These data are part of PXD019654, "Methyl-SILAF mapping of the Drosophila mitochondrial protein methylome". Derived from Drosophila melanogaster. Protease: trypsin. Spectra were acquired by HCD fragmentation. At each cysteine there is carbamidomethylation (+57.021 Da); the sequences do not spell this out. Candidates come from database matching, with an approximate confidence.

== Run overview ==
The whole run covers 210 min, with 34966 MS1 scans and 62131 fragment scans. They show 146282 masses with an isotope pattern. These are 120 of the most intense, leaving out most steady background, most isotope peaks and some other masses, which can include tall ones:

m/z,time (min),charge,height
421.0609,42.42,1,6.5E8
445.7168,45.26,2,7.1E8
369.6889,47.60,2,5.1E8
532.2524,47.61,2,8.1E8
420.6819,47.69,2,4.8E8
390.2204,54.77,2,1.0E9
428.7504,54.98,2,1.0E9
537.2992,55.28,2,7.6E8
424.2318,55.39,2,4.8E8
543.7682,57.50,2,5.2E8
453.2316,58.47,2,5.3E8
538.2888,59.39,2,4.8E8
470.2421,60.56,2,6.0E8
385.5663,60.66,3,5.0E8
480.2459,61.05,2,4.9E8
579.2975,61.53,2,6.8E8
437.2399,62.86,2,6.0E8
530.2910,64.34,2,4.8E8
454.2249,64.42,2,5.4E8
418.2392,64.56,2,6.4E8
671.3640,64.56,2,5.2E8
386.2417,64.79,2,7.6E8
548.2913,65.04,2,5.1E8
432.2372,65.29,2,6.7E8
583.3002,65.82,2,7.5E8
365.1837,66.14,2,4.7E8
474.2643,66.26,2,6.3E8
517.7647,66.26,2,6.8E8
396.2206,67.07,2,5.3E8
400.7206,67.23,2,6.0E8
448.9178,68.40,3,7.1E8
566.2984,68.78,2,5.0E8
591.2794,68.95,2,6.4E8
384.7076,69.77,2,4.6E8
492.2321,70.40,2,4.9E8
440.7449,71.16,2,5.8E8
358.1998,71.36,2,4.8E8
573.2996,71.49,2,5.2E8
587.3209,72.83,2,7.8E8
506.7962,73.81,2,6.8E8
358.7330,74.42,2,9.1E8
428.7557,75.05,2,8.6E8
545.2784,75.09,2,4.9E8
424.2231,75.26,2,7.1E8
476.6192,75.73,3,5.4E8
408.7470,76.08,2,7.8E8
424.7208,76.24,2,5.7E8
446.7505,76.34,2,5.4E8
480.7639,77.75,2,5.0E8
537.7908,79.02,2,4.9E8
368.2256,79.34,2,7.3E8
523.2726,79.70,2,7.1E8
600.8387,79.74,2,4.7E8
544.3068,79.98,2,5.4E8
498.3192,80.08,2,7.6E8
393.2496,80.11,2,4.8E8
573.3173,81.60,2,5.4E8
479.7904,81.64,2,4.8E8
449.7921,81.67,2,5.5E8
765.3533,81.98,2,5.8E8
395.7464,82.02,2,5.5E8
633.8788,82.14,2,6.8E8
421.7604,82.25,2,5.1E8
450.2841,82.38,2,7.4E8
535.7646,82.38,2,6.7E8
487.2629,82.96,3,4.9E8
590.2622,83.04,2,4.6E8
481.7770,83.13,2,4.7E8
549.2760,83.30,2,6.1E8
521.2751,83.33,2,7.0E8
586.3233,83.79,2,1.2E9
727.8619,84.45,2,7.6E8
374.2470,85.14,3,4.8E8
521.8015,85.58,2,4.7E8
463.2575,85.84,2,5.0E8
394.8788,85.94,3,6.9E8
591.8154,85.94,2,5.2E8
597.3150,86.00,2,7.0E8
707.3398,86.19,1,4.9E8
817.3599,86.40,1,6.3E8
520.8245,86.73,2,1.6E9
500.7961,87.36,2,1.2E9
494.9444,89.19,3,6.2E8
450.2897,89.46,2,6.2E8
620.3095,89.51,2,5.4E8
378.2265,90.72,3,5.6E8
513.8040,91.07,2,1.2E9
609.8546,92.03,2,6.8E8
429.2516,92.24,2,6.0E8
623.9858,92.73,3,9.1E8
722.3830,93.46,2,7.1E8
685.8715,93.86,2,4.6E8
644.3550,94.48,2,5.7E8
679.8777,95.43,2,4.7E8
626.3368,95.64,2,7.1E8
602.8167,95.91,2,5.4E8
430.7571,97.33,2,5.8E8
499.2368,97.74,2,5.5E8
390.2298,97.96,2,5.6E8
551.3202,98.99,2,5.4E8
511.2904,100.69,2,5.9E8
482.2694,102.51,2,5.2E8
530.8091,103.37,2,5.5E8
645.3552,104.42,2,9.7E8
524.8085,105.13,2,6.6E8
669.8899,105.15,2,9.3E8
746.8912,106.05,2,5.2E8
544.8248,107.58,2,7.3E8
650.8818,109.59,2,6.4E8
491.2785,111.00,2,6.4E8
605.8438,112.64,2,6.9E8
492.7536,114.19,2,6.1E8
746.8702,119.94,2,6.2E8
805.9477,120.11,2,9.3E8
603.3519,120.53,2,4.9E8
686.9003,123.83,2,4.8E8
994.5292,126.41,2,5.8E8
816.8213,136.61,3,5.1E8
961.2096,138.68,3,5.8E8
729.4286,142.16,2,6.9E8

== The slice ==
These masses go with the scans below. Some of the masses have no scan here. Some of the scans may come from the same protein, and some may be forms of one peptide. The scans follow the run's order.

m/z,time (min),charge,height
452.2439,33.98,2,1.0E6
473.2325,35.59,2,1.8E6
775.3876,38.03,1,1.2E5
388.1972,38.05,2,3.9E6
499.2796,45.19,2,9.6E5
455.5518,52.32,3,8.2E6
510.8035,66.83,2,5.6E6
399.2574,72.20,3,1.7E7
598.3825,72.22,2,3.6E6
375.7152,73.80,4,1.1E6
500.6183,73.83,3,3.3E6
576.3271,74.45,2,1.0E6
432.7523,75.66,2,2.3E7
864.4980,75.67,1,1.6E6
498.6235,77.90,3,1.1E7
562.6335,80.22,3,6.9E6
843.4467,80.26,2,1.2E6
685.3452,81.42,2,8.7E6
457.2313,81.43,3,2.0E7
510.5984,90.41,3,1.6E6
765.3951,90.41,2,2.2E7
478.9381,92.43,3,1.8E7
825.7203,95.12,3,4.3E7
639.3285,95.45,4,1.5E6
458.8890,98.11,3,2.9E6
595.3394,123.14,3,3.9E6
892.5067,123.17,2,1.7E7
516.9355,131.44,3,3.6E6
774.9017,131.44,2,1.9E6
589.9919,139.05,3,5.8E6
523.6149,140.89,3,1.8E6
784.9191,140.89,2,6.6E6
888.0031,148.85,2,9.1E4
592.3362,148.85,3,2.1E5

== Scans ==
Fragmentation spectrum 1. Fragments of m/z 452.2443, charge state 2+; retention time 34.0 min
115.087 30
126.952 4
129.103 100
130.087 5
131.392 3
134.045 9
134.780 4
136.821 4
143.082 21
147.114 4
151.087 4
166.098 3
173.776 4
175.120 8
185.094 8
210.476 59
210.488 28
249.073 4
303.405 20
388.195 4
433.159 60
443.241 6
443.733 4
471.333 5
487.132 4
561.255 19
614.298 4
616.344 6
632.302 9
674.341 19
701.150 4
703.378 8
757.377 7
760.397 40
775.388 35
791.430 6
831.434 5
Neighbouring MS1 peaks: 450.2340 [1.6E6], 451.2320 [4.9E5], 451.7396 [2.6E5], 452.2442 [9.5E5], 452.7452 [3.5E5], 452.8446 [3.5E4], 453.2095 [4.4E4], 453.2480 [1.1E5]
Assigned peaks: 134.045: y(1) | 249.073: y(2) | 433.159: y(4) | 561.255: y(5) | 674.341: y(6) | 775.388: y(7) | 388.195: y(7)^2 | 471.333: b(4) | 757.377: y(7)-H2O | 443.241: parent-H2O^2 | 443.733: parent-NH3^2
Peptide call: KTLKPSDD [99%]
From: LYR motif-containing protein 4 homolog (bcn92, O46098)

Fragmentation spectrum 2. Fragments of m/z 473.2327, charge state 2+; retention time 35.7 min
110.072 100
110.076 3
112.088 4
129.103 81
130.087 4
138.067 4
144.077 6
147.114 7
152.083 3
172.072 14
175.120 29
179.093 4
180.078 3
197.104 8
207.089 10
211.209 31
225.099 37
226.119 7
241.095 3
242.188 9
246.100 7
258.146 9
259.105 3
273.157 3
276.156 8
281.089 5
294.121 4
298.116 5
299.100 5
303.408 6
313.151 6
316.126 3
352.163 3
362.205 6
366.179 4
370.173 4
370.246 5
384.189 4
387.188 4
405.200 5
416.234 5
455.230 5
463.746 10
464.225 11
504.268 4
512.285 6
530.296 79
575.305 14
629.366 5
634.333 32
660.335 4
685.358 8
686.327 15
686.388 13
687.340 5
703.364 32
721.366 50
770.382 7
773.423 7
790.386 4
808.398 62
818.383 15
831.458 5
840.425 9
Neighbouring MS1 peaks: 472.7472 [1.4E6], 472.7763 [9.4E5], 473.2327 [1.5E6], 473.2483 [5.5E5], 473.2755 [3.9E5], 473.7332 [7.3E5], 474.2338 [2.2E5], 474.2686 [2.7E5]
Assigned peaks: 175.120: y(1) | 634.333: y(5) | 721.366: y(6) | 808.398: y(7) | 225.099: b(2) | 790.386: y(7)-H2O | 207.089: b(2)-H2O | 294.121: b(3)-H2O | 197.104: a(2) | 464.225: parent-H2O^2 | 110.072: H immonium | 112.088: R-NH3 immonium
Peptide call: HSSPYAQR [99%]
From: Large ribosomal subunit protein bL9m (mRpL9, Q9VF89)

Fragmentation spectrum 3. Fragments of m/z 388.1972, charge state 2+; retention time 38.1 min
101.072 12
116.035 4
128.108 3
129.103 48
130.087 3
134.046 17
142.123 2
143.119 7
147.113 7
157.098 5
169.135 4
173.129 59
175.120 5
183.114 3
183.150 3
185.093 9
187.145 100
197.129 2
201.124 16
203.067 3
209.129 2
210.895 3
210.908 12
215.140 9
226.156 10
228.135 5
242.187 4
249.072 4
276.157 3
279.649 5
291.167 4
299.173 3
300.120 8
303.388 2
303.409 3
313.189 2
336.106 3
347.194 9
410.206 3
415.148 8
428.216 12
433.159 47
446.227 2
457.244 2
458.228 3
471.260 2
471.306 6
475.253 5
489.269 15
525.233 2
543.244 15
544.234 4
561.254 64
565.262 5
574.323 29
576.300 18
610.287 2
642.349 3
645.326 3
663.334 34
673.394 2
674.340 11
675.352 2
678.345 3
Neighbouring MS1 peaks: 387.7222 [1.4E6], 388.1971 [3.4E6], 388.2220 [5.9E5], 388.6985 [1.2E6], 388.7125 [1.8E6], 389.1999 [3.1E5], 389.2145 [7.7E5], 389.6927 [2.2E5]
Against scan 1, the neutral mass is about 128.09 Da lighter. The peaks in common include that scan's y(1), y(2), y(4), y(5) and y(6).
Assigned peaks: 134.046: y(1) | 249.072: y(2) | 336.106: y(3) | 433.159: y(4) | 561.254: y(5) | 674.340: y(6) | 215.140: b(2) | 642.349: b(6) | 116.035: y(1)-H2O | 415.148: y(4)-H2O | 543.244: y(5)-H2O | 544.234: y(5)-NH3 | 197.129: b(2)-H2O | 187.145: a(2) | 157.098: internal-PS-CO | 185.093: internal-PS | 203.067: internal-SD | 226.156: internal-KP | 242.187: internal-LK | 300.120: internal-PSD | 313.189: internal-KPS | 428.216: internal-KPSD
Peptide call: TLKPSDD [99%]
From: LYR motif-containing protein 4 homolog (bcn92, O46098)
Likely interfering peptide: TVVQAEK [z=2] - 147.113: y(1) | 201.124: b(2) | 276.157: y(2) | 347.194: y(3) | 475.253: y(4) | 574.323: y(5) | 673.394: y(6)

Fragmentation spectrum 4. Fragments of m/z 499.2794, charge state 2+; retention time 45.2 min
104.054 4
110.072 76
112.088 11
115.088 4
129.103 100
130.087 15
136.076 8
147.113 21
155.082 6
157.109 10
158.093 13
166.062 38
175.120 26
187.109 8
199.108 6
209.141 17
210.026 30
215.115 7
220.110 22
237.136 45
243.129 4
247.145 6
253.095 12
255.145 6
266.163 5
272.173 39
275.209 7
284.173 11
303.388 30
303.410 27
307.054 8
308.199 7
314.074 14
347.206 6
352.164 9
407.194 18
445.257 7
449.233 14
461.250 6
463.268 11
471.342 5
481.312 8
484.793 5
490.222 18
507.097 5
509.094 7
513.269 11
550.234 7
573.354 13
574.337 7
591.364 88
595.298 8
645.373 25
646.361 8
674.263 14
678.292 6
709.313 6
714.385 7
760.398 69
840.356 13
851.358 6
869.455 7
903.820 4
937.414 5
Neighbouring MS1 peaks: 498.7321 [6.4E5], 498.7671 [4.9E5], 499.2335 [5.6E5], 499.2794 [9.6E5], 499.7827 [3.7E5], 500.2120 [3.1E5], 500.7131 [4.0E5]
Assigned peaks: 147.113: y(1) | 284.173: y(2) | 591.364: y(5) | 869.455: y(7) | 407.194: b(3) | 714.385: b(6) | 129.103: y(1)-H2O | 130.087: y(1)-NH3 | 266.163: y(2)-H2O | 574.337: y(5)-NH3 | 308.199: internal-PPL | 445.257: internal-PPLH | 110.072: H immonium | 136.076: Y immonium
Peptide call: KYDPPLHK [95%]
From: Large ribosomal subunit protein bL9m (mRpL9, Q9VF89)
Likely interfering peptide: VHDALNATR [z=2] - 175.120: y(1) | 237.136: b(2) | 347.206: y(3) | 352.164: b(3) | 461.250: y(4) | 645.373: y(6) | 760.398: y(7)

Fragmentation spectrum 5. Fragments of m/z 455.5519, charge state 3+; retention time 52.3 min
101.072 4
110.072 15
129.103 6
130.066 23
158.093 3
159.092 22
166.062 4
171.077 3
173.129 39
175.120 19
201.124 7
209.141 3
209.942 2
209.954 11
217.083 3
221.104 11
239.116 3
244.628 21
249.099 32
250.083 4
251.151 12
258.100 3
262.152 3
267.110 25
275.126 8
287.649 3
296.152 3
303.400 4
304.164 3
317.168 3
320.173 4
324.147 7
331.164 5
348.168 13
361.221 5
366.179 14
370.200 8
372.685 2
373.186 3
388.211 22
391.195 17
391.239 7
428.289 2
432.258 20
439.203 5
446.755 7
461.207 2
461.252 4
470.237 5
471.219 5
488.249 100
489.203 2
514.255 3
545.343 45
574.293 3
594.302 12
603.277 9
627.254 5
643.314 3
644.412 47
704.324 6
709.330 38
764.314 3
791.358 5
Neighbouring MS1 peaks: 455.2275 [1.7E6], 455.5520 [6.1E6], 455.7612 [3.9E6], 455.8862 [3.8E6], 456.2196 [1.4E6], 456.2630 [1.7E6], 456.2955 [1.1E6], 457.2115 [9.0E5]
Assigned peaks: 175.120: y(1) | 304.164: y(2) | 391.195: y(3) | 488.249: y(4) | 244.628: y(4)^2 | 603.277: y(5) | 704.324: y(6) | 791.358: y(7) | 251.151: b(2) | 388.211: b(3) | 574.293: b(4) | 287.649: b(4)^2 | 331.164: b(5)^2 | 439.203: b(7)^2 | 158.093: y(1)-NH3 | 373.186: y(3)-H2O | 470.237: y(4)-H2O | 471.219: y(4)-NH3 | 370.200: b(3)-H2O | 643.314: b(5)-H2O | 372.685: b(6)-H2O^2 | 461.207: internal-HHW | 110.072: H immonium | 159.092: W immonium
Peptide call: LHHWSTDPSER [99%]
From: Large ribosomal subunit protein bL9m (mRpL9, Q9VF89)
Likely interfering peptide: EHVLAVSR [z=2] - 262.152: y(2) | 267.110: b(2) | 361.221: y(3) | 366.179: b(3) | 432.258: y(4) | 545.343: y(5) | 644.412: y(6)

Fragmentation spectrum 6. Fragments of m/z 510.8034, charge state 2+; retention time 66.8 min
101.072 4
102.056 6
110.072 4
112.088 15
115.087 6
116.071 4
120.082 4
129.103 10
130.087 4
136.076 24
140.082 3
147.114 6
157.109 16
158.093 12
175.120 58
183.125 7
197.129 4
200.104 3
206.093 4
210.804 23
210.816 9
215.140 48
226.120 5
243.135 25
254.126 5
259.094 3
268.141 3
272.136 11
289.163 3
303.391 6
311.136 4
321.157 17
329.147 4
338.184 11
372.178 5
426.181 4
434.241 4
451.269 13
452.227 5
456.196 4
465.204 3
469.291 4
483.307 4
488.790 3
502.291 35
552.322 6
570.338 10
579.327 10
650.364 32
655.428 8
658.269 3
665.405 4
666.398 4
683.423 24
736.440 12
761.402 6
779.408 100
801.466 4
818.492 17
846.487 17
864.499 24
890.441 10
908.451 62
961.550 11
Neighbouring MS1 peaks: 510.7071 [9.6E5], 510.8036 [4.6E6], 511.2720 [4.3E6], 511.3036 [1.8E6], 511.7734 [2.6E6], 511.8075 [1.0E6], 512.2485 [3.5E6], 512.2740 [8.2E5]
Assigned peaks: 175.120: y(1) | 338.184: y(2) | 451.269: y(3) | 552.322: y(4) | 665.405: y(5) | 736.440: y(6) | 864.499: y(7) | 469.291: b(4) | 570.338: b(5) | 683.423: b(6) | 846.487: b(7) | 157.109: y(1)-H2O | 158.093: y(1)-NH3 | 321.157: y(2)-NH3 | 434.241: y(3)-NH3 | 268.141: b(2)-NH3 | 666.398: b(6)-NH3 | 655.428: a(6) | 818.492: a(7) | 502.291: parent-NH3^2 | 101.072: Q immonium | 112.088: R-NH3 immonium | 136.076: Y immonium
Peptide call: RQAITLYR [99%]
From: LYR motif-containing protein 4 homolog (bcn92, O46098)
Likely interfering peptide: IEEAQIYR [z=2] - 243.135: b(2) | 372.178: b(3) | 579.327: y(4) | 650.364: y(5) | 779.408: y(6) | 908.451: y(7)

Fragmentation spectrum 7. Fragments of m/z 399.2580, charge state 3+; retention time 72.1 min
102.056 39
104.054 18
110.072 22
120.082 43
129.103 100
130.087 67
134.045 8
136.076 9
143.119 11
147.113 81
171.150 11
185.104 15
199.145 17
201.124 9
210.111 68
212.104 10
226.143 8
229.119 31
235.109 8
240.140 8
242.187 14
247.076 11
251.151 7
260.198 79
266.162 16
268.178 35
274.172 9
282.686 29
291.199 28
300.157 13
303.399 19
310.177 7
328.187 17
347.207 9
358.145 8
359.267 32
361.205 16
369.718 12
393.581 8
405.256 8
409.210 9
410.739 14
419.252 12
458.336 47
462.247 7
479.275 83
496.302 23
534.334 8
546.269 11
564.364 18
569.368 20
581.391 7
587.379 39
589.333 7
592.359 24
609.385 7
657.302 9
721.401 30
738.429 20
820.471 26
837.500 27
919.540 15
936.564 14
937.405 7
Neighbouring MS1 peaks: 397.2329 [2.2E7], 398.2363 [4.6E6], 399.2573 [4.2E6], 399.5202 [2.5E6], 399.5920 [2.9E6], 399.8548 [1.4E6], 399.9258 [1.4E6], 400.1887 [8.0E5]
Assigned peaks: 147.113: y(1) | 260.198: y(2) | 359.267: y(3) | 458.336: y(4) | 587.379: y(5) | 534.334: y(9)^2 | 496.302: b(4) | 609.385: b(5) | 738.429: b(6) | 369.718: b(6)^2 | 837.500: b(7) | 419.252: b(7)^2 | 936.564: b(8) | 129.103: y(1)-H2O | 130.087: y(1)-NH3 | 242.187: y(2)-H2O | 569.368: y(5)-H2O | 268.178: b(2)-NH3 | 479.275: b(4)-NH3 | 240.140: b(4)-NH3^2 | 592.359: b(5)-NH3 | 721.401: b(6)-NH3 | 361.205: b(6)-NH3^2 | 820.471: b(7)-NH3 | 410.739: b(7)-NH3^2 | 919.540: b(8)-NH3 | 581.391: a(5) | 393.581: parent-NH3^3 | 171.150: internal-VV-CO | 199.145: internal-VV | 201.124: internal-EV-CO | 212.104: internal-PN | 229.119: internal-EV | 310.177: internal-EVV-H2O | 328.187: internal-EVV | 102.056: E immonium
Peptide call: KRPNIEVVLK [99%]
From: Large ribosomal subunit protein bL9m (mRpL9, Q9VF89)

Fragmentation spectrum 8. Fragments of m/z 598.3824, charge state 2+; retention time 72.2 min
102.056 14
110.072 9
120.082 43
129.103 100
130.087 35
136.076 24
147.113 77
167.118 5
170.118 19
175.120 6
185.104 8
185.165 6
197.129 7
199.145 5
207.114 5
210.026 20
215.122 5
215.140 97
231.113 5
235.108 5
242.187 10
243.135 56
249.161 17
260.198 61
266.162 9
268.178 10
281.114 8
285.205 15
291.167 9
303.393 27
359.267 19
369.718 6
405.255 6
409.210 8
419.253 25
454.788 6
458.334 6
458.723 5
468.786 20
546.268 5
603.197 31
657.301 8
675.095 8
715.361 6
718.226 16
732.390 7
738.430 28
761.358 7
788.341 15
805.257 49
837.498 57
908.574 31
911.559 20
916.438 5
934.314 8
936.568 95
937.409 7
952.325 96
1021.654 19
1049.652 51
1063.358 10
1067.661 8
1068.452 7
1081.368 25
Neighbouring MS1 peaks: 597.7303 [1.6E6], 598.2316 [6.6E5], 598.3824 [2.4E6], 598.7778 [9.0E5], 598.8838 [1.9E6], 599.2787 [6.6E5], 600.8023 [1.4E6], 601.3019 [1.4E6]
Same neutral mass as scan 7, in a different charge state and at about the same time. Shared peaks include scan 7's b(6)^2, b(7), b(7)^2, b(8), y(1), y(2), y(3) and y(4).
Assigned peaks: 147.113: y(1) | 260.198: y(2) | 359.267: y(3) | 458.334: y(4) | 911.559: y(8) | 1067.661: y(9) | 285.205: b(2) | 738.430: b(6) | 369.718: b(6)^2 | 837.498: b(7) | 419.253: b(7)^2 | 936.568: b(8) | 468.786: b(8)^2 | 1049.652: b(9) | 129.103: y(1)-H2O | 130.087: y(1)-NH3 | 242.187: y(2)-H2O | 268.178: b(2)-NH3 | 908.574: a(8) | 1021.654: a(9) | 102.056: E immonium
Peptide call: KRPNIEVVLK [99%]
From: Large ribosomal subunit protein bL9m (mRpL9, Q9VF89)

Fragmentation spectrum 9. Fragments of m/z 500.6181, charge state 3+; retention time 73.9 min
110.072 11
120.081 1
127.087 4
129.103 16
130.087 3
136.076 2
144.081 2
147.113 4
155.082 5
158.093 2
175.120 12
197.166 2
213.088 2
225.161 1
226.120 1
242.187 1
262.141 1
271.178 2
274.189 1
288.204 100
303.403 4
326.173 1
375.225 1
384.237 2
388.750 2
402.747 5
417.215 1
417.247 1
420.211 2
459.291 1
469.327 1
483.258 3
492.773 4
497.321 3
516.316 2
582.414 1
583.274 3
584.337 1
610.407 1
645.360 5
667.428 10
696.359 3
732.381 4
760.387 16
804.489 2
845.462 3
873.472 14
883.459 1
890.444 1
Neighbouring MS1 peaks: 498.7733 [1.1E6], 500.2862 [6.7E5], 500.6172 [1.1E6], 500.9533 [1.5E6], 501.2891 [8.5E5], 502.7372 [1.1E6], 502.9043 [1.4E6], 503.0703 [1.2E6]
Assigned peaks: 147.113: y(1) | 262.141: y(2) | 420.211: y(4) | 583.274: y(5) | 696.359: y(6) | 417.215: y(7)^2 | 890.444: y(8) | 384.237: b(3) | 497.321: b(4) | 610.407: b(5) | 667.428: b(6) | 804.489: b(7) | 402.747: b(7)^2 | 459.291: b(8)^2 | 584.337: b(10)^2 | 129.103: y(1)-H2O | 130.087: y(1)-NH3 | 469.327: a(4) | 582.414: a(5) | 110.072: H immonium | 136.076: Y immonium
Peptide call: RQVIIGHLYSADK [99%]
From: LYR motif-containing protein 4 homolog (bcn92, O46098)

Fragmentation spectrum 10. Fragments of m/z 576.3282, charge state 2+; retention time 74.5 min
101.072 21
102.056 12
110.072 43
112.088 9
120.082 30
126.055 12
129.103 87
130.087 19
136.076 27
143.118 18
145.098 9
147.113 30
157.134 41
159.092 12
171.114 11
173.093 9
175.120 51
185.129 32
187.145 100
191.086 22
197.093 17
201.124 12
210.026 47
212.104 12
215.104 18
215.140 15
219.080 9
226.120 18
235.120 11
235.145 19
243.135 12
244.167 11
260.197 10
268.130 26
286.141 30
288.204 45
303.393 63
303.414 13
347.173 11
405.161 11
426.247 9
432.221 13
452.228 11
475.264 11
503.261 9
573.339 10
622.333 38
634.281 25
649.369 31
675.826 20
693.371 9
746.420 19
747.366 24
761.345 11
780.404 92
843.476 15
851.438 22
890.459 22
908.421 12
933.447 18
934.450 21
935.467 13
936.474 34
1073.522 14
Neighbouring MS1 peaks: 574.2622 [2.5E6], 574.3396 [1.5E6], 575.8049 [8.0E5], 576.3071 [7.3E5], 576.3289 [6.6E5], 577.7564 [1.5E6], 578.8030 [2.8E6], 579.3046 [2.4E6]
Assigned peaks: no assignments
Peptide call: none found
A peptide near this m/z would explain some peaks: M[Oxidation]AWLSDQER [z=2] - 175.120: y(1) | 219.080: b(2) | 405.161: b(3) | 432.221: y(3) | 634.281: y(5) | 747.366: y(6) | 933.447: y(7)

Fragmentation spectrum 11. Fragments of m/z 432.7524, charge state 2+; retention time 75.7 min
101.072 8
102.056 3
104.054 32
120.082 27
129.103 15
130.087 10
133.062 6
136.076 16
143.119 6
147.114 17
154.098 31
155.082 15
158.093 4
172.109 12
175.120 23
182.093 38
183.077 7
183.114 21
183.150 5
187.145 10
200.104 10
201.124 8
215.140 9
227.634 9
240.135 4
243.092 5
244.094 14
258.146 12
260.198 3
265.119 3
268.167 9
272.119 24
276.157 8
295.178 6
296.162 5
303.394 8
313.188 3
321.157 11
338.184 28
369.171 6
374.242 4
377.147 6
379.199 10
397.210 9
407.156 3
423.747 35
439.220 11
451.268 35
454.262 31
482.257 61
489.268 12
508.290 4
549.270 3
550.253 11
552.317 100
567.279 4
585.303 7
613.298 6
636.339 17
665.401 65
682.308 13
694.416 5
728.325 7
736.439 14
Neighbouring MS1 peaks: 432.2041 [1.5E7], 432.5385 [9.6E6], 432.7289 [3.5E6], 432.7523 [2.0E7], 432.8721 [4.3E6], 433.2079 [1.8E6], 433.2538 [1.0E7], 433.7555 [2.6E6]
Relative to scan 6, the neutral mass is about 156.10 Da lighter. The peaks in common include scan 6's y(1), y(2), y(3), y(4), y(5) and y(6). Moved by the same mass: that scan's b(4) to 313.188 (b(3) here).
Assigned peaks: 175.120: y(1) | 338.184: y(2) | 451.268: y(3) | 552.317: y(4) | 665.401: y(5) | 736.439: y(6) | 200.104: b(2) | 313.188: b(3) | 158.093: y(1)-NH3 | 321.157: y(2)-NH3 | 182.093: b(2)-H2O | 183.077: b(2)-NH3 | 295.178: b(3)-H2O | 296.162: b(3)-NH3 | 397.210: b(4)-NH3 | 101.072: a(1) | 172.109: a(2) | 423.747: parent-H2O^2 | 187.145: internal-IT-CO | 215.140: internal-IT | 136.076: Y immonium
Peptide call: QAITLYR [99%]
From: LYR motif-containing protein 4 homolog (bcn92, O46098)

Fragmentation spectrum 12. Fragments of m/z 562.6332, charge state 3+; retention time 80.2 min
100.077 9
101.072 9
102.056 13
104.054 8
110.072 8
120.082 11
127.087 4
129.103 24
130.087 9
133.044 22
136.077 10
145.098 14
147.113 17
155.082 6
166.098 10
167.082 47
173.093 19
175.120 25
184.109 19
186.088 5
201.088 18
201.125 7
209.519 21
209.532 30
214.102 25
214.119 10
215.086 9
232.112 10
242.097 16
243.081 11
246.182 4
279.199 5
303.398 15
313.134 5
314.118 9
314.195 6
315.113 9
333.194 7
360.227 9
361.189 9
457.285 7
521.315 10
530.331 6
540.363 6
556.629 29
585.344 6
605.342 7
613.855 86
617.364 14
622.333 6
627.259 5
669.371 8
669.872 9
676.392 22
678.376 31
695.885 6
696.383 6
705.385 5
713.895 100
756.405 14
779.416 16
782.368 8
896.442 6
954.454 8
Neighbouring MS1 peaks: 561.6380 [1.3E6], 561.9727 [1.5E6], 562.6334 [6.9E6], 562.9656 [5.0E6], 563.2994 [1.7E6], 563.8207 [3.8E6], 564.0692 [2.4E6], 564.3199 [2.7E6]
Assigned peaks: 175.120: y(1) | 279.199: y(4)^2 | 457.285: y(7)^2 | 521.315: y(8)^2 | 585.344: y(9)^2 | 613.855: y(10)^2 | 678.376: y(11)^2 | 713.895: y(12)^2 | 779.416: y(13)^2 | 314.195: y(2)-NH3 | 540.363: y(4)-NH3 | 605.342: y(10)-NH3^2 | 669.371: y(11)-H2O^2 | 705.385: y(12)-NH3^2 | 242.097: b(2)-H2O | 243.081: b(2)-NH3 | 313.134: b(3)-H2O | 314.118: b(3)-NH3 | 627.259: b(6)-H2O | 101.072: a(1) | 232.112: a(2) | 556.629: parent-H2O^3 | 173.093: internal-AE-CO | 186.088: internal-GQ | 201.088: internal-AE | 102.056: E immonium | 104.054: M immonium | 669.872: y(11)-H2O^2 M+1
Peptide call: QMAEGQQNLELIRR [99%]
From: LYR motif-containing protein 4 homolog (bcn92, O46098)

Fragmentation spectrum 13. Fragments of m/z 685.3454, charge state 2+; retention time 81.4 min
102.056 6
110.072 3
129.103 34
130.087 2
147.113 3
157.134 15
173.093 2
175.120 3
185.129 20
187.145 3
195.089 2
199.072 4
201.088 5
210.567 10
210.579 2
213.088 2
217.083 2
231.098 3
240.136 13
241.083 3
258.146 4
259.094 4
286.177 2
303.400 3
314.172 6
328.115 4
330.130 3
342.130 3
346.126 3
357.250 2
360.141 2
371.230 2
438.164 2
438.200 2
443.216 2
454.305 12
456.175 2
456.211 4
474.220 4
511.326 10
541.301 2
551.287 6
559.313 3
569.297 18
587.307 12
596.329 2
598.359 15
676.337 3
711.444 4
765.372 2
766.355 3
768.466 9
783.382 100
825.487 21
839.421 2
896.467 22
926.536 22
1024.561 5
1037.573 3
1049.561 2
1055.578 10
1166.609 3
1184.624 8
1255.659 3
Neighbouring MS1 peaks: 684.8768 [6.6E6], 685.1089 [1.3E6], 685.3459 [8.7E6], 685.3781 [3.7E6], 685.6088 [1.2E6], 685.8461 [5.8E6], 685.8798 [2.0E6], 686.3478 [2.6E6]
Assigned peaks: 175.120: y(1) | 783.382: y(6) | 896.467: y(7) | 1024.561: y(8) | 217.083: b(2) | 346.126: b(3) | 474.220: b(4) | 587.307: b(5) | 765.372: y(6)-H2O | 766.355: y(6)-NH3 | 199.072: b(2)-H2O | 328.115: b(3)-H2O | 456.211: b(4)-H2O | 569.297: b(5)-H2O | 102.056: a(1) | 559.313: a(5) | 676.337: parent-H2O^2 | 371.230: internal-EKL
Peptide call: ESEKLPSYNFR [99%]
From: LYR motif-containing protein 4 homolog (bcn92, O46098)
Likely interfering peptide: LAEETGGLSGPPLK [z=2] - 147.113: y(1) | 185.129: b(2) | 314.172: b(3) | 357.250: y(3) | 443.216: b(4) | 454.305: y(4) | 511.326: y(5) | 598.359: y(6) | 711.444: y(7) | 768.466: y(8) | 825.487: y(9) | 926.536: y(10) | 1055.578: y(11) | 1184.624: y(12) | 1255.659: y(13)

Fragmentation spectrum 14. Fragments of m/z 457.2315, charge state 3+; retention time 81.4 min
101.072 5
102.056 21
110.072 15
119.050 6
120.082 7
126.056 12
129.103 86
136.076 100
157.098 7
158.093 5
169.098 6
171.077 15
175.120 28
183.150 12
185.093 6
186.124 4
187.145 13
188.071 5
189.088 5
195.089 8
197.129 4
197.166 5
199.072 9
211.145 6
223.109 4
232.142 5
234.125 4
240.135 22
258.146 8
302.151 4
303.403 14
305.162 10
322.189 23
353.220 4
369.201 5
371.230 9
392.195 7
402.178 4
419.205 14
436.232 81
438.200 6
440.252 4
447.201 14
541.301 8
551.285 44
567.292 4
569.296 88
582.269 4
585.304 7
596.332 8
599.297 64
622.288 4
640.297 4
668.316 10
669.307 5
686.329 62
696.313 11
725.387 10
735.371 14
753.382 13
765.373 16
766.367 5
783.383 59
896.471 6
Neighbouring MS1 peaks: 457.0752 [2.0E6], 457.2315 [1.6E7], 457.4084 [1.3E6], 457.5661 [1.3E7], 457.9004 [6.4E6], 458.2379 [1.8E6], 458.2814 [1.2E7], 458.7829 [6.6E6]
Same neutral mass as scan 13, at another charge and at about the same time. Recurring here: that scan's y(1), y(6) and y(7).
Assigned peaks: 175.120: y(1) | 322.189: y(2) | 436.232: y(3) | 599.297: y(4) | 686.329: y(5) | 783.383: y(6) | 392.195: y(6)^2 | 896.471: y(7) | 158.093: y(1)-NH3 | 305.162: y(2)-NH3 | 419.205: y(3)-NH3 | 582.269: y(4)-NH3 | 668.316: y(5)-H2O | 669.307: y(5)-NH3 | 765.373: y(6)-H2O | 199.072: b(2)-H2O | 569.296: b(5)-H2O | 753.382: b(7)-H2O | 102.056: a(1) | 189.088: a(2) | 157.098: internal-PS-CO | 183.150: internal-LP-CO | 185.093: internal-PS | 211.145: internal-LP | 240.135: internal-EK-H2O | 258.146: internal-EK | 353.220: internal-EKL-H2O | 371.230: internal-EKL | 120.082: F immonium | 136.076: Y immonium
Peptide call: ESEKLPSYNFR [99%]
From: LYR motif-containing protein 4 homolog (bcn92, O46098)

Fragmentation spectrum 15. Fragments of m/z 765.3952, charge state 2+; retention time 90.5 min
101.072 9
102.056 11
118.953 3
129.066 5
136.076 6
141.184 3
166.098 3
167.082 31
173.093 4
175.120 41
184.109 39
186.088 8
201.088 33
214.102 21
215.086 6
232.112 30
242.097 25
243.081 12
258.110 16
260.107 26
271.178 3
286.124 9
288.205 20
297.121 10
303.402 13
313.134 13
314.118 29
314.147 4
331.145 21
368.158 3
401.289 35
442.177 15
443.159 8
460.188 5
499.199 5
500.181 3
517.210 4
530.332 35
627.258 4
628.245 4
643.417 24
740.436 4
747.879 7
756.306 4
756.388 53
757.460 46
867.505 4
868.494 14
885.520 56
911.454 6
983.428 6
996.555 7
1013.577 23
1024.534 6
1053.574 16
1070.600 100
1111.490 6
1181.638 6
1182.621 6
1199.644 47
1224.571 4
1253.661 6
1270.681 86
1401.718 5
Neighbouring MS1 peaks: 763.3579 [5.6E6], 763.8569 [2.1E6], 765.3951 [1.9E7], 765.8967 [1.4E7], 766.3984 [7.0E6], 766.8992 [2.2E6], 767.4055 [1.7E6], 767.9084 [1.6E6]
Assigned peaks: 175.120: y(1) | 288.205: y(2) | 401.289: y(3) | 530.332: y(4) | 643.417: y(5) | 757.460: y(6) | 885.520: y(7) | 1013.577: y(8) | 1070.600: y(9) | 1199.644: y(10) | 1270.681: y(11) | 1401.718: y(12) | 260.107: b(2) | 331.145: b(3) | 460.188: b(4) | 517.210: b(5) | 271.178: y(2)-NH3 | 740.436: y(6)-NH3 | 867.505: y(7)-H2O | 868.494: y(7)-NH3 | 996.555: y(8)-NH3 | 1053.574: y(9)-NH3 | 1181.638: y(10)-H2O | 1182.621: y(10)-NH3 | 1253.661: y(11)-NH3 | 242.097: b(2)-H2O | 243.081: b(2)-NH3 | 313.134: b(3)-H2O | 314.118: b(3)-NH3 | 442.177: b(4)-H2O | 443.159: b(4)-NH3 | 499.199: b(5)-H2O | 500.181: b(5)-NH3 | 627.258: b(6)-H2O | 628.245: b(6)-NH3 | 756.306: b(7)-NH3 | 983.428: b(9)-NH3 | 1111.490: b(10)-H2O | 1224.571: b(11)-H2O | 101.072: a(1) | 232.112: a(2) | 756.388: parent-H2O^2 | 173.093: internal-AE-CO | 186.088: internal-GQ | 201.088: internal-AE | 258.110: internal-AEG | 314.147: internal-GQQ | 102.056: E immonium
Peptide call: QMAEGQQNLELIR [99%]
From: LYR motif-containing protein 4 homolog (bcn92, O46098)

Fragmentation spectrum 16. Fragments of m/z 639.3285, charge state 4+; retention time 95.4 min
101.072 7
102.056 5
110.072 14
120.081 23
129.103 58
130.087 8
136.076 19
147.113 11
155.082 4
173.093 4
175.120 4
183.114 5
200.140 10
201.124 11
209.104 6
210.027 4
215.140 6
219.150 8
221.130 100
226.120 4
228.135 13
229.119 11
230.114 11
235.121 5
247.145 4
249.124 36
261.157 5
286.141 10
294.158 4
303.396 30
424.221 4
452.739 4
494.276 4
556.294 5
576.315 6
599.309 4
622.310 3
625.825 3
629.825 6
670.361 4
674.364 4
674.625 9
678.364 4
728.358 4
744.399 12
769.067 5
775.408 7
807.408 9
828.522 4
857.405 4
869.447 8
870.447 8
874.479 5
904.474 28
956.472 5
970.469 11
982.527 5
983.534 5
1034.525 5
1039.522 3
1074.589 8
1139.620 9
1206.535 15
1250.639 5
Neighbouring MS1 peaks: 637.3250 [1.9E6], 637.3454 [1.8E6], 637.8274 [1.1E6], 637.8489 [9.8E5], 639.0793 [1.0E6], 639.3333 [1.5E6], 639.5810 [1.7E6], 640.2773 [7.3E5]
Assigned peaks: 147.113: y(1) | 261.157: y(2) | 424.221: y(3) | 670.361: y(5) | 904.474: y(7) | 452.739: y(7)^2 | 1250.639: y(10) | 625.825: y(10)^2 | 769.067: y(21)^3 | 249.124: b(2) | 129.103: y(1)-H2O | 130.087: y(1)-NH3 | 221.130: a(2) | 201.124: internal-VE-CO | 219.150: internal-FV-CO | 229.119: internal-VE | 235.121: internal-PH | 247.145: internal-FV | 286.141: internal-VEG | 102.056: E immonium | 110.072: H immonium | 120.081: F immonium | 136.076: Y immonium
Peptide call: TFVEGVGDKGDVVSMKPHFVYNK selected as M+1 [90%]
From: Large ribosomal subunit protein bL9m (mRpL9, Q9VF89)

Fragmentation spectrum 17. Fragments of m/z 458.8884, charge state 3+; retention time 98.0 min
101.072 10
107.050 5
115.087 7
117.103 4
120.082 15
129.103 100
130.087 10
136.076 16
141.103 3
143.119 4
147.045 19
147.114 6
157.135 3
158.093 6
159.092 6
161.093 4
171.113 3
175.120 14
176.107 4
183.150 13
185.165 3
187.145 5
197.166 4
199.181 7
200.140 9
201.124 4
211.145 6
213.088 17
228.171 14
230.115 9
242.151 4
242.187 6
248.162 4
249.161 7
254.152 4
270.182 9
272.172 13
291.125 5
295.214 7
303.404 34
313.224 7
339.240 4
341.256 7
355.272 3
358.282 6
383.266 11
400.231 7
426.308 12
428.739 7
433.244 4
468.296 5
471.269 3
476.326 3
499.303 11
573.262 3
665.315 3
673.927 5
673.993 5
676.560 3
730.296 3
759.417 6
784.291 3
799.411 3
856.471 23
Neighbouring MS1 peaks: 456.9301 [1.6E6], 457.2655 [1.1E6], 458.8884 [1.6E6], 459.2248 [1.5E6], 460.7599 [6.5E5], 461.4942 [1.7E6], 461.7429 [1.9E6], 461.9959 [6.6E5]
Assigned peaks: no assignments
Peptide call: no peptide assigned

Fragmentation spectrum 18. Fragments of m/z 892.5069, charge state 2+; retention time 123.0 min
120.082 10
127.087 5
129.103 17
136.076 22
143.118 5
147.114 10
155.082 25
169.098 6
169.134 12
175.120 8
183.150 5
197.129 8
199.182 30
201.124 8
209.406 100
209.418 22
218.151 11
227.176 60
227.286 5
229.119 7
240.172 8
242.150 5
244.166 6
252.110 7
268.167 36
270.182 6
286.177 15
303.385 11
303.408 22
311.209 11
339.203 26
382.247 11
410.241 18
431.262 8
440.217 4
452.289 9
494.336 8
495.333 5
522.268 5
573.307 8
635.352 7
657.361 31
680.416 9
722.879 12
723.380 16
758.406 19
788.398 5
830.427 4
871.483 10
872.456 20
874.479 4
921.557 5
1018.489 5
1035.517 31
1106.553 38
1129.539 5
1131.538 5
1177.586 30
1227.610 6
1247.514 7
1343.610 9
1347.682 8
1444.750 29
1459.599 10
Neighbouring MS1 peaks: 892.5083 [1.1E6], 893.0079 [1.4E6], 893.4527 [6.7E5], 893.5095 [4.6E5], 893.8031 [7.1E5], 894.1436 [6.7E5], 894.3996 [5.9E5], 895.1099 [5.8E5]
Assigned peaks: 147.114: y(1) | 218.151: y(2) | 431.262: y(4) | 657.361: y(6) | 758.406: y(7) | 872.456: y(8) | 1035.517: y(9) | 1106.553: y(10) | 1177.586: y(11) | 1444.750: y(14) | 722.879: y(14)^2 | 227.176: b(2) | 494.336: b(5) | 129.103: y(1)-H2O | 201.124: y(2)-NH3 | 1018.489: y(9)-NH3 | 199.182: a(2) | 127.087: internal-PG-CO | 155.082: internal-PG | 242.150: internal-GLA | 268.167: internal-LPG | 339.203: internal-PGLA | 410.241: internal-PGLAA | 440.217: internal-PENV | 573.307: internal-PGLAAY | 136.076: Y immonium | 723.380: y(14)^2 M+1
Peptide call: LLLPGLAAYNTPENVAK [99%]
From: Large ribosomal subunit protein bL9m (mRpL9, Q9VF89)

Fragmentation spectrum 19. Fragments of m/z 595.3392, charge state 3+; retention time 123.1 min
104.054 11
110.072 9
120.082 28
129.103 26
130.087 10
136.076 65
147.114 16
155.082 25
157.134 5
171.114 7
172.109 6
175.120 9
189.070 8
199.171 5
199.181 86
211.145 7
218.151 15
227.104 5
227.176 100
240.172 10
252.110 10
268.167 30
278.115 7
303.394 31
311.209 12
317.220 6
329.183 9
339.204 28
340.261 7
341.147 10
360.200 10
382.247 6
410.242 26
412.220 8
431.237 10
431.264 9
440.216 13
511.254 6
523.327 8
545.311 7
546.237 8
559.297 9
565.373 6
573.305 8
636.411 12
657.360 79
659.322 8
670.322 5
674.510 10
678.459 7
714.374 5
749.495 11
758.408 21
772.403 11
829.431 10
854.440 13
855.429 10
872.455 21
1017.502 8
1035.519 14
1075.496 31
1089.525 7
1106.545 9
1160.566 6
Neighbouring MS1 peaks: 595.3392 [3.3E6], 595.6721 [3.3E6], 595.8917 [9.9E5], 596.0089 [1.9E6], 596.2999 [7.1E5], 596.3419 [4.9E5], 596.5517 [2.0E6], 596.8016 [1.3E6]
Same neutral mass as scan 18, at another charge and at about the same time. Recurring here: that scan's y(1), y(2), y(4), y(6), y(7), y(8), y(9) and y(10).
Assigned peaks: 147.114: y(1) | 218.151: y(2) | 317.220: y(3) | 431.264: y(4) | 657.360: y(6) | 329.183: y(6)^2 | 758.408: y(7) | 872.455: y(8) | 1035.519: y(9) | 1106.545: y(10) | 227.176: b(2) | 340.261: b(3) | 678.459: b(7) | 749.495: b(8) | 129.103: y(1)-H2O | 130.087: y(1)-NH3 | 854.440: y(8)-H2O | 855.429: y(8)-NH3 | 1017.502: y(9)-H2O | 1089.525: y(10)-NH3 | 1160.566: y(11)-NH3 | 199.181: a(2) | 155.082: internal-PG | 171.114: internal-GL | 211.145: internal-LP | 227.104: internal-PE | 268.167: internal-LPG | 278.115: internal-YN | 339.204: internal-PGLA | 341.147: internal-PEN | 410.242: internal-PGLAA | 440.216: internal-PENV | 511.254: internal-PENVA | 573.305: internal-PGLAAY | 136.076: Y immonium
Peptide call: LLLPGLAAYNTPENVAK [99%]
From: Large ribosomal subunit protein bL9m (mRpL9, Q9VF89)

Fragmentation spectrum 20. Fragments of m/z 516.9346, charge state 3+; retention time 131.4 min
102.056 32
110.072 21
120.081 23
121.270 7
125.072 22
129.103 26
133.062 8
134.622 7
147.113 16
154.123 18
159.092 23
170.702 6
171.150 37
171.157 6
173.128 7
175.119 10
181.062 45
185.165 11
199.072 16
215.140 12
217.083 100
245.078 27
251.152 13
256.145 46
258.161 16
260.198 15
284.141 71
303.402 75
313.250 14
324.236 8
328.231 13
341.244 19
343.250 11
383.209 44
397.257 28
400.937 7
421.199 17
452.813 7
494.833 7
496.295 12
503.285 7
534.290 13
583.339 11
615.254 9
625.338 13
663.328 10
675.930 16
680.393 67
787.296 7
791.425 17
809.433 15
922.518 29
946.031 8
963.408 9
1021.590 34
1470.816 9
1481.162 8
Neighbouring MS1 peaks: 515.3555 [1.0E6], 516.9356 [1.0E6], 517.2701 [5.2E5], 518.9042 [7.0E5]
Assigned peaks: 147.113: y(1) | 260.198: y(2) | 397.257: y(3) | 583.339: y(4) | 680.393: y(5) | 809.433: y(6) | 922.518: y(7) | 1021.590: y(8) | 245.078: b(2) | 129.103: y(1)-H2O | 791.425: y(6)-H2O | 217.083: a(2) | 383.209: internal-PWV | 421.199: internal-PWH | 496.295: internal-PWVL | 625.338: internal-PWVLE | 102.056: E immonium | 110.072: H immonium | 159.092: W immonium
Peptide call: DEPWVLEPWHIK [99%]
From: Large ribosomal subunit protein bL9m (mRpL9, Q9VF89)

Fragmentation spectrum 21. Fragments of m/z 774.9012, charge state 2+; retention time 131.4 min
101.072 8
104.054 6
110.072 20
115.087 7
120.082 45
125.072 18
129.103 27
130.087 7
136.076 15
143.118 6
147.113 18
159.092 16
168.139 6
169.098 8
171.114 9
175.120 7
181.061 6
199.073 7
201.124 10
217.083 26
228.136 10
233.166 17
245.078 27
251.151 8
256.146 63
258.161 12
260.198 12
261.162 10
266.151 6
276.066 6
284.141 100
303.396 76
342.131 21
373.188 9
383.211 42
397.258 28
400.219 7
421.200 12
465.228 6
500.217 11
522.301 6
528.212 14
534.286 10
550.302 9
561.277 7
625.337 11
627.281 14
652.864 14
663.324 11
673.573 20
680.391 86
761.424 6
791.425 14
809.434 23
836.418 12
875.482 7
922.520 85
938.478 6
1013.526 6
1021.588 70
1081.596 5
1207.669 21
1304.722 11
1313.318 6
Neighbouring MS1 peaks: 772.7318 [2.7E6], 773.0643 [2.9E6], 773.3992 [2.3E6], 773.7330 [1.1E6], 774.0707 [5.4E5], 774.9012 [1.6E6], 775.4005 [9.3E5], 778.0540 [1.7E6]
The same neutral mass as scan 20, at another charge and at about the same time. The peaks in common include scan 20's b(2), y(1), y(2), y(3), y(5), y(6), y(7) and y(8).
Assigned peaks: 147.113: y(1) | 260.198: y(2) | 397.258: y(3) | 680.391: y(5) | 809.434: y(6) | 922.520: y(7) | 1021.588: y(8) | 1207.669: y(9) | 1304.722: y(10) | 652.864: y(10)^2 | 245.078: b(2) | 342.131: b(3) | 528.212: b(4) | 627.281: b(5) | 129.103: y(1)-H2O | 130.087: y(1)-NH3 | 791.425: y(6)-H2O | 217.083: a(2) | 500.217: a(4) | 251.151: internal-HI | 256.146: internal-PW-CO | 284.141: internal-PW | 383.211: internal-PWV | 421.200: internal-PWH | 534.286: internal-PWHI | 625.337: internal-PWVLE | 110.072: H immonium | 159.092: W immonium
Peptide call: DEPWVLEPWHIK [99%]
From: Large ribosomal subunit protein bL9m (mRpL9, Q9VF89)

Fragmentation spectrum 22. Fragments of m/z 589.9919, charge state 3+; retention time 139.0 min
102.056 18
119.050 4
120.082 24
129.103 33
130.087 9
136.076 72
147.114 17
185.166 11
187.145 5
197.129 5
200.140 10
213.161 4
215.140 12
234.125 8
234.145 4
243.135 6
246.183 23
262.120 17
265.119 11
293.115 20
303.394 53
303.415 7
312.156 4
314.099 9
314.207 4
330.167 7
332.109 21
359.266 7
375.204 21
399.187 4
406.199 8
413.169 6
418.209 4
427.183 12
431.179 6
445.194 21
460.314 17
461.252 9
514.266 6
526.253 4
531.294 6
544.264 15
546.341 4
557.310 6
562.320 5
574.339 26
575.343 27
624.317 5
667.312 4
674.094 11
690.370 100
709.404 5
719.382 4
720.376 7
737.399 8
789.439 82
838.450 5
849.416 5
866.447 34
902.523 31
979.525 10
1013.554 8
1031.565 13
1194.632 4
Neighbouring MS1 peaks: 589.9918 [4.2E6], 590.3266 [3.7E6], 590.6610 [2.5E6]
Assigned peaks: 147.114: y(1) | 246.183: y(2) | 359.266: y(3) | 460.314: y(4) | 575.343: y(5) | 690.370: y(6) | 789.439: y(7) | 902.523: y(8) | 1031.565: y(9) | 1194.632: y(10) | 200.140: b(2) | 461.252: b(4) | 574.339: b(5) | 737.399: b(6) | 866.447: b(7) | 979.525: b(8) | 129.103: y(1)-H2O | 130.087: y(1)-NH3 | 1013.554: y(9)-H2O | 557.310: b(5)-NH3 | 720.376: b(6)-NH3 | 849.416: b(7)-NH3 | 531.294: b(9)-NH3^2 | 546.341: a(5) | 709.404: a(6) | 838.450: a(7) | 185.166: internal-LV-CO | 187.145: internal-TL-CO | 197.129: internal-TL-H2O | 213.161: internal-LV | 215.140: internal-TL | 234.125: internal-NF-CO | 243.135: internal-EL | 262.120: internal-NF | 265.119: internal-YE-CO | 293.115: internal-YE | 312.156: internal-DTL-H2O | 314.099: internal-DDT-H2O | 314.207: internal-TLV | 330.167: internal-DTL | 332.109: internal-DDT | 375.204: internal-NFI | 406.199: internal-IYE | 431.179: internal-VDDT | 445.194: internal-DDTL | 102.056: E immonium | 120.082: F immonium | 136.076: Y immonium
Peptide call: AKNFIYELVDDTLVK [99%]
From: Large ribosomal subunit protein bL9m (mRpL9, Q9VF89)

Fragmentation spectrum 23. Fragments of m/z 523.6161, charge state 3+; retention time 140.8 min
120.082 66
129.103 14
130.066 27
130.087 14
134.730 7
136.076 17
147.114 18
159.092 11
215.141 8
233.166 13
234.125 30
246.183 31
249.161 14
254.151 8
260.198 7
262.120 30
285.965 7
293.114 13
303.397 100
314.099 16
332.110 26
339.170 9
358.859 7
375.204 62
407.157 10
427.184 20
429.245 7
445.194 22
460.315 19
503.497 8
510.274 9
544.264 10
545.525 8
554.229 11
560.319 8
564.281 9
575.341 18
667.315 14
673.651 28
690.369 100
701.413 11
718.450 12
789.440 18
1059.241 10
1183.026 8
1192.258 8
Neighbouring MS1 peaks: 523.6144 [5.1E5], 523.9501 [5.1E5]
Relative to scan 22, the neutral mass is about 199.13 Da lighter. The peaks in common include scan 22's y(1), y(2), y(4), y(5), y(6) and y(7). Moved by the same mass: that scan's b(4) to 262.120 (b(2) here), b(5) to 375.204 (b(3) here), b(7) to 667.315 (b(5) here).
Assigned peaks: 147.114: y(1) | 246.183: y(2) | 460.315: y(4) | 575.341: y(5) | 690.369: y(6) | 789.440: y(7) | 262.120: b(2) | 375.204: b(3) | 667.315: b(5) | 129.103: y(1)-H2O | 130.087: y(1)-NH3 | 234.125: a(2) | 215.141: internal-TL | 293.114: internal-YE | 314.099: internal-DDT-H2O | 332.110: internal-DDT | 445.194: internal-DDTL | 120.082: F immonium | 136.076: Y immonium
Peptide call: NFIYELVDDTLVK [99%]
From: Large ribosomal subunit protein bL9m (mRpL9, Q9VF89)

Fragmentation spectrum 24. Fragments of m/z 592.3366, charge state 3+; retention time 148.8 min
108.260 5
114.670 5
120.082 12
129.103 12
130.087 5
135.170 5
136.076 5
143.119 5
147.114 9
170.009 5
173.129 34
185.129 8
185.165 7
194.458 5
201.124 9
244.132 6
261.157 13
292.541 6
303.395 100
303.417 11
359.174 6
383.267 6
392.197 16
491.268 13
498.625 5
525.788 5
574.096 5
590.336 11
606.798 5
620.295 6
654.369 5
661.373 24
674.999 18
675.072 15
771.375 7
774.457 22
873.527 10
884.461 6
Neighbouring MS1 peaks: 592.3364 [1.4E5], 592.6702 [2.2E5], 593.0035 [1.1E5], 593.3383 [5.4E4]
Assigned peaks: 147.114: y(1) | 261.157: y(2) | 392.197: y(3) | 491.268: y(4) | 590.336: y(5) | 661.373: y(6) | 774.457: y(7) | 873.527: y(8) | 201.124: b(2) | 129.103: y(1)-H2O | 130.087: y(1)-NH3 | 244.132: y(2)-NH3 | 771.375: b(7)-H2O | 884.461: b(8)-H2O | 173.129: a(2) | 185.129: internal-LA | 359.174: internal-NML | 383.267: internal-VLAV
Peptide call: TVNMLETIVLAVVMNK [99%]
From: Large ribosomal subunit protein bL9m (mRpL9, Q9VF89)

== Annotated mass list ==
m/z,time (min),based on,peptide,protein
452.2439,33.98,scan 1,KTLKPSDD,bcn92
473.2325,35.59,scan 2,HSSPYAQR,mRpL9
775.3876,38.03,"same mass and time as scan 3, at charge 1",TLKPSDD,bcn92
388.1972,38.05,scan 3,TLKPSDD,bcn92
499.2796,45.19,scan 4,KYDPPLHK,mRpL9
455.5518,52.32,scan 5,LHHWSTDPSER,mRpL9
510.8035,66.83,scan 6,RQAITLYR,bcn92
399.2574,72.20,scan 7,KRPNIEVVLK,mRpL9
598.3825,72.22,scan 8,KRPNIEVVLK,mRpL9
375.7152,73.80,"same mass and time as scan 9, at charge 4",RQVIIGHLYSADK,bcn92
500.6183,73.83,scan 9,RQVIIGHLYSADK,bcn92
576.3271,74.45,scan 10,not assigned,-
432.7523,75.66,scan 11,QAITLYR,bcn92
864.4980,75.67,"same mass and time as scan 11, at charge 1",QAITLYR,bcn92
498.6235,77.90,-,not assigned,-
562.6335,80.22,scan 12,QMAEGQQNLELIRR,bcn92
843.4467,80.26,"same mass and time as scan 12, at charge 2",QMAEGQQNLELIRR,bcn92
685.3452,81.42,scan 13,ESEKLPSYNFR,bcn92
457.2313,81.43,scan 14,ESEKLPSYNFR,bcn92
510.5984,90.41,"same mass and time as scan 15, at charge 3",QMAEGQQNLELIR,bcn92
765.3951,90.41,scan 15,QMAEGQQNLELIR,bcn92
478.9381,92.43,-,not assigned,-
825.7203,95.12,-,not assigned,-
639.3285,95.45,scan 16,TFVEGVGDKGDVVSMKPHFVYNK selected as M+1,mRpL9
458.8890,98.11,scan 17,not assigned,-
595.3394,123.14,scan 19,LLLPGLAAYNTPENVAK,mRpL9
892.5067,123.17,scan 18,LLLPGLAAYNTPENVAK,mRpL9
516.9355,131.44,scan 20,DEPWVLEPWHIK,mRpL9
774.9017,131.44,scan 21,DEPWVLEPWHIK,mRpL9
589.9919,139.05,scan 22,AKNFIYELVDDTLVK,mRpL9
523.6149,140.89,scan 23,NFIYELVDDTLVK,mRpL9
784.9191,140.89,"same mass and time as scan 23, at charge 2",NFIYELVDDTLVK,mRpL9
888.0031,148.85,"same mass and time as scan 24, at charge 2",TVNMLETIVLAVVMNK,mRpL9
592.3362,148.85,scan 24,TVNMLETIVLAVVMNK,mRpL9

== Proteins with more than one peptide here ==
- Scans 1, 3, 6, 9, 11, 12, 13, 14 and 15: 8 peptides of LYR motif-containing protein 4 homolog (bcn92, O46098). These scans cover residues 5-12, 17-27, 53-78 and 85-92 of its 92 residues.
- Scans 2, 4, 5, 7, 8, 16, 18, 19, 20, 21, 22, 23 and 24: 10 peptides of Large ribosomal subunit protein bL9m (mRpL9, Q9VF89). These scans cover residues 32-39, 49-113, 126-161 and 213-223 of its 248 residues.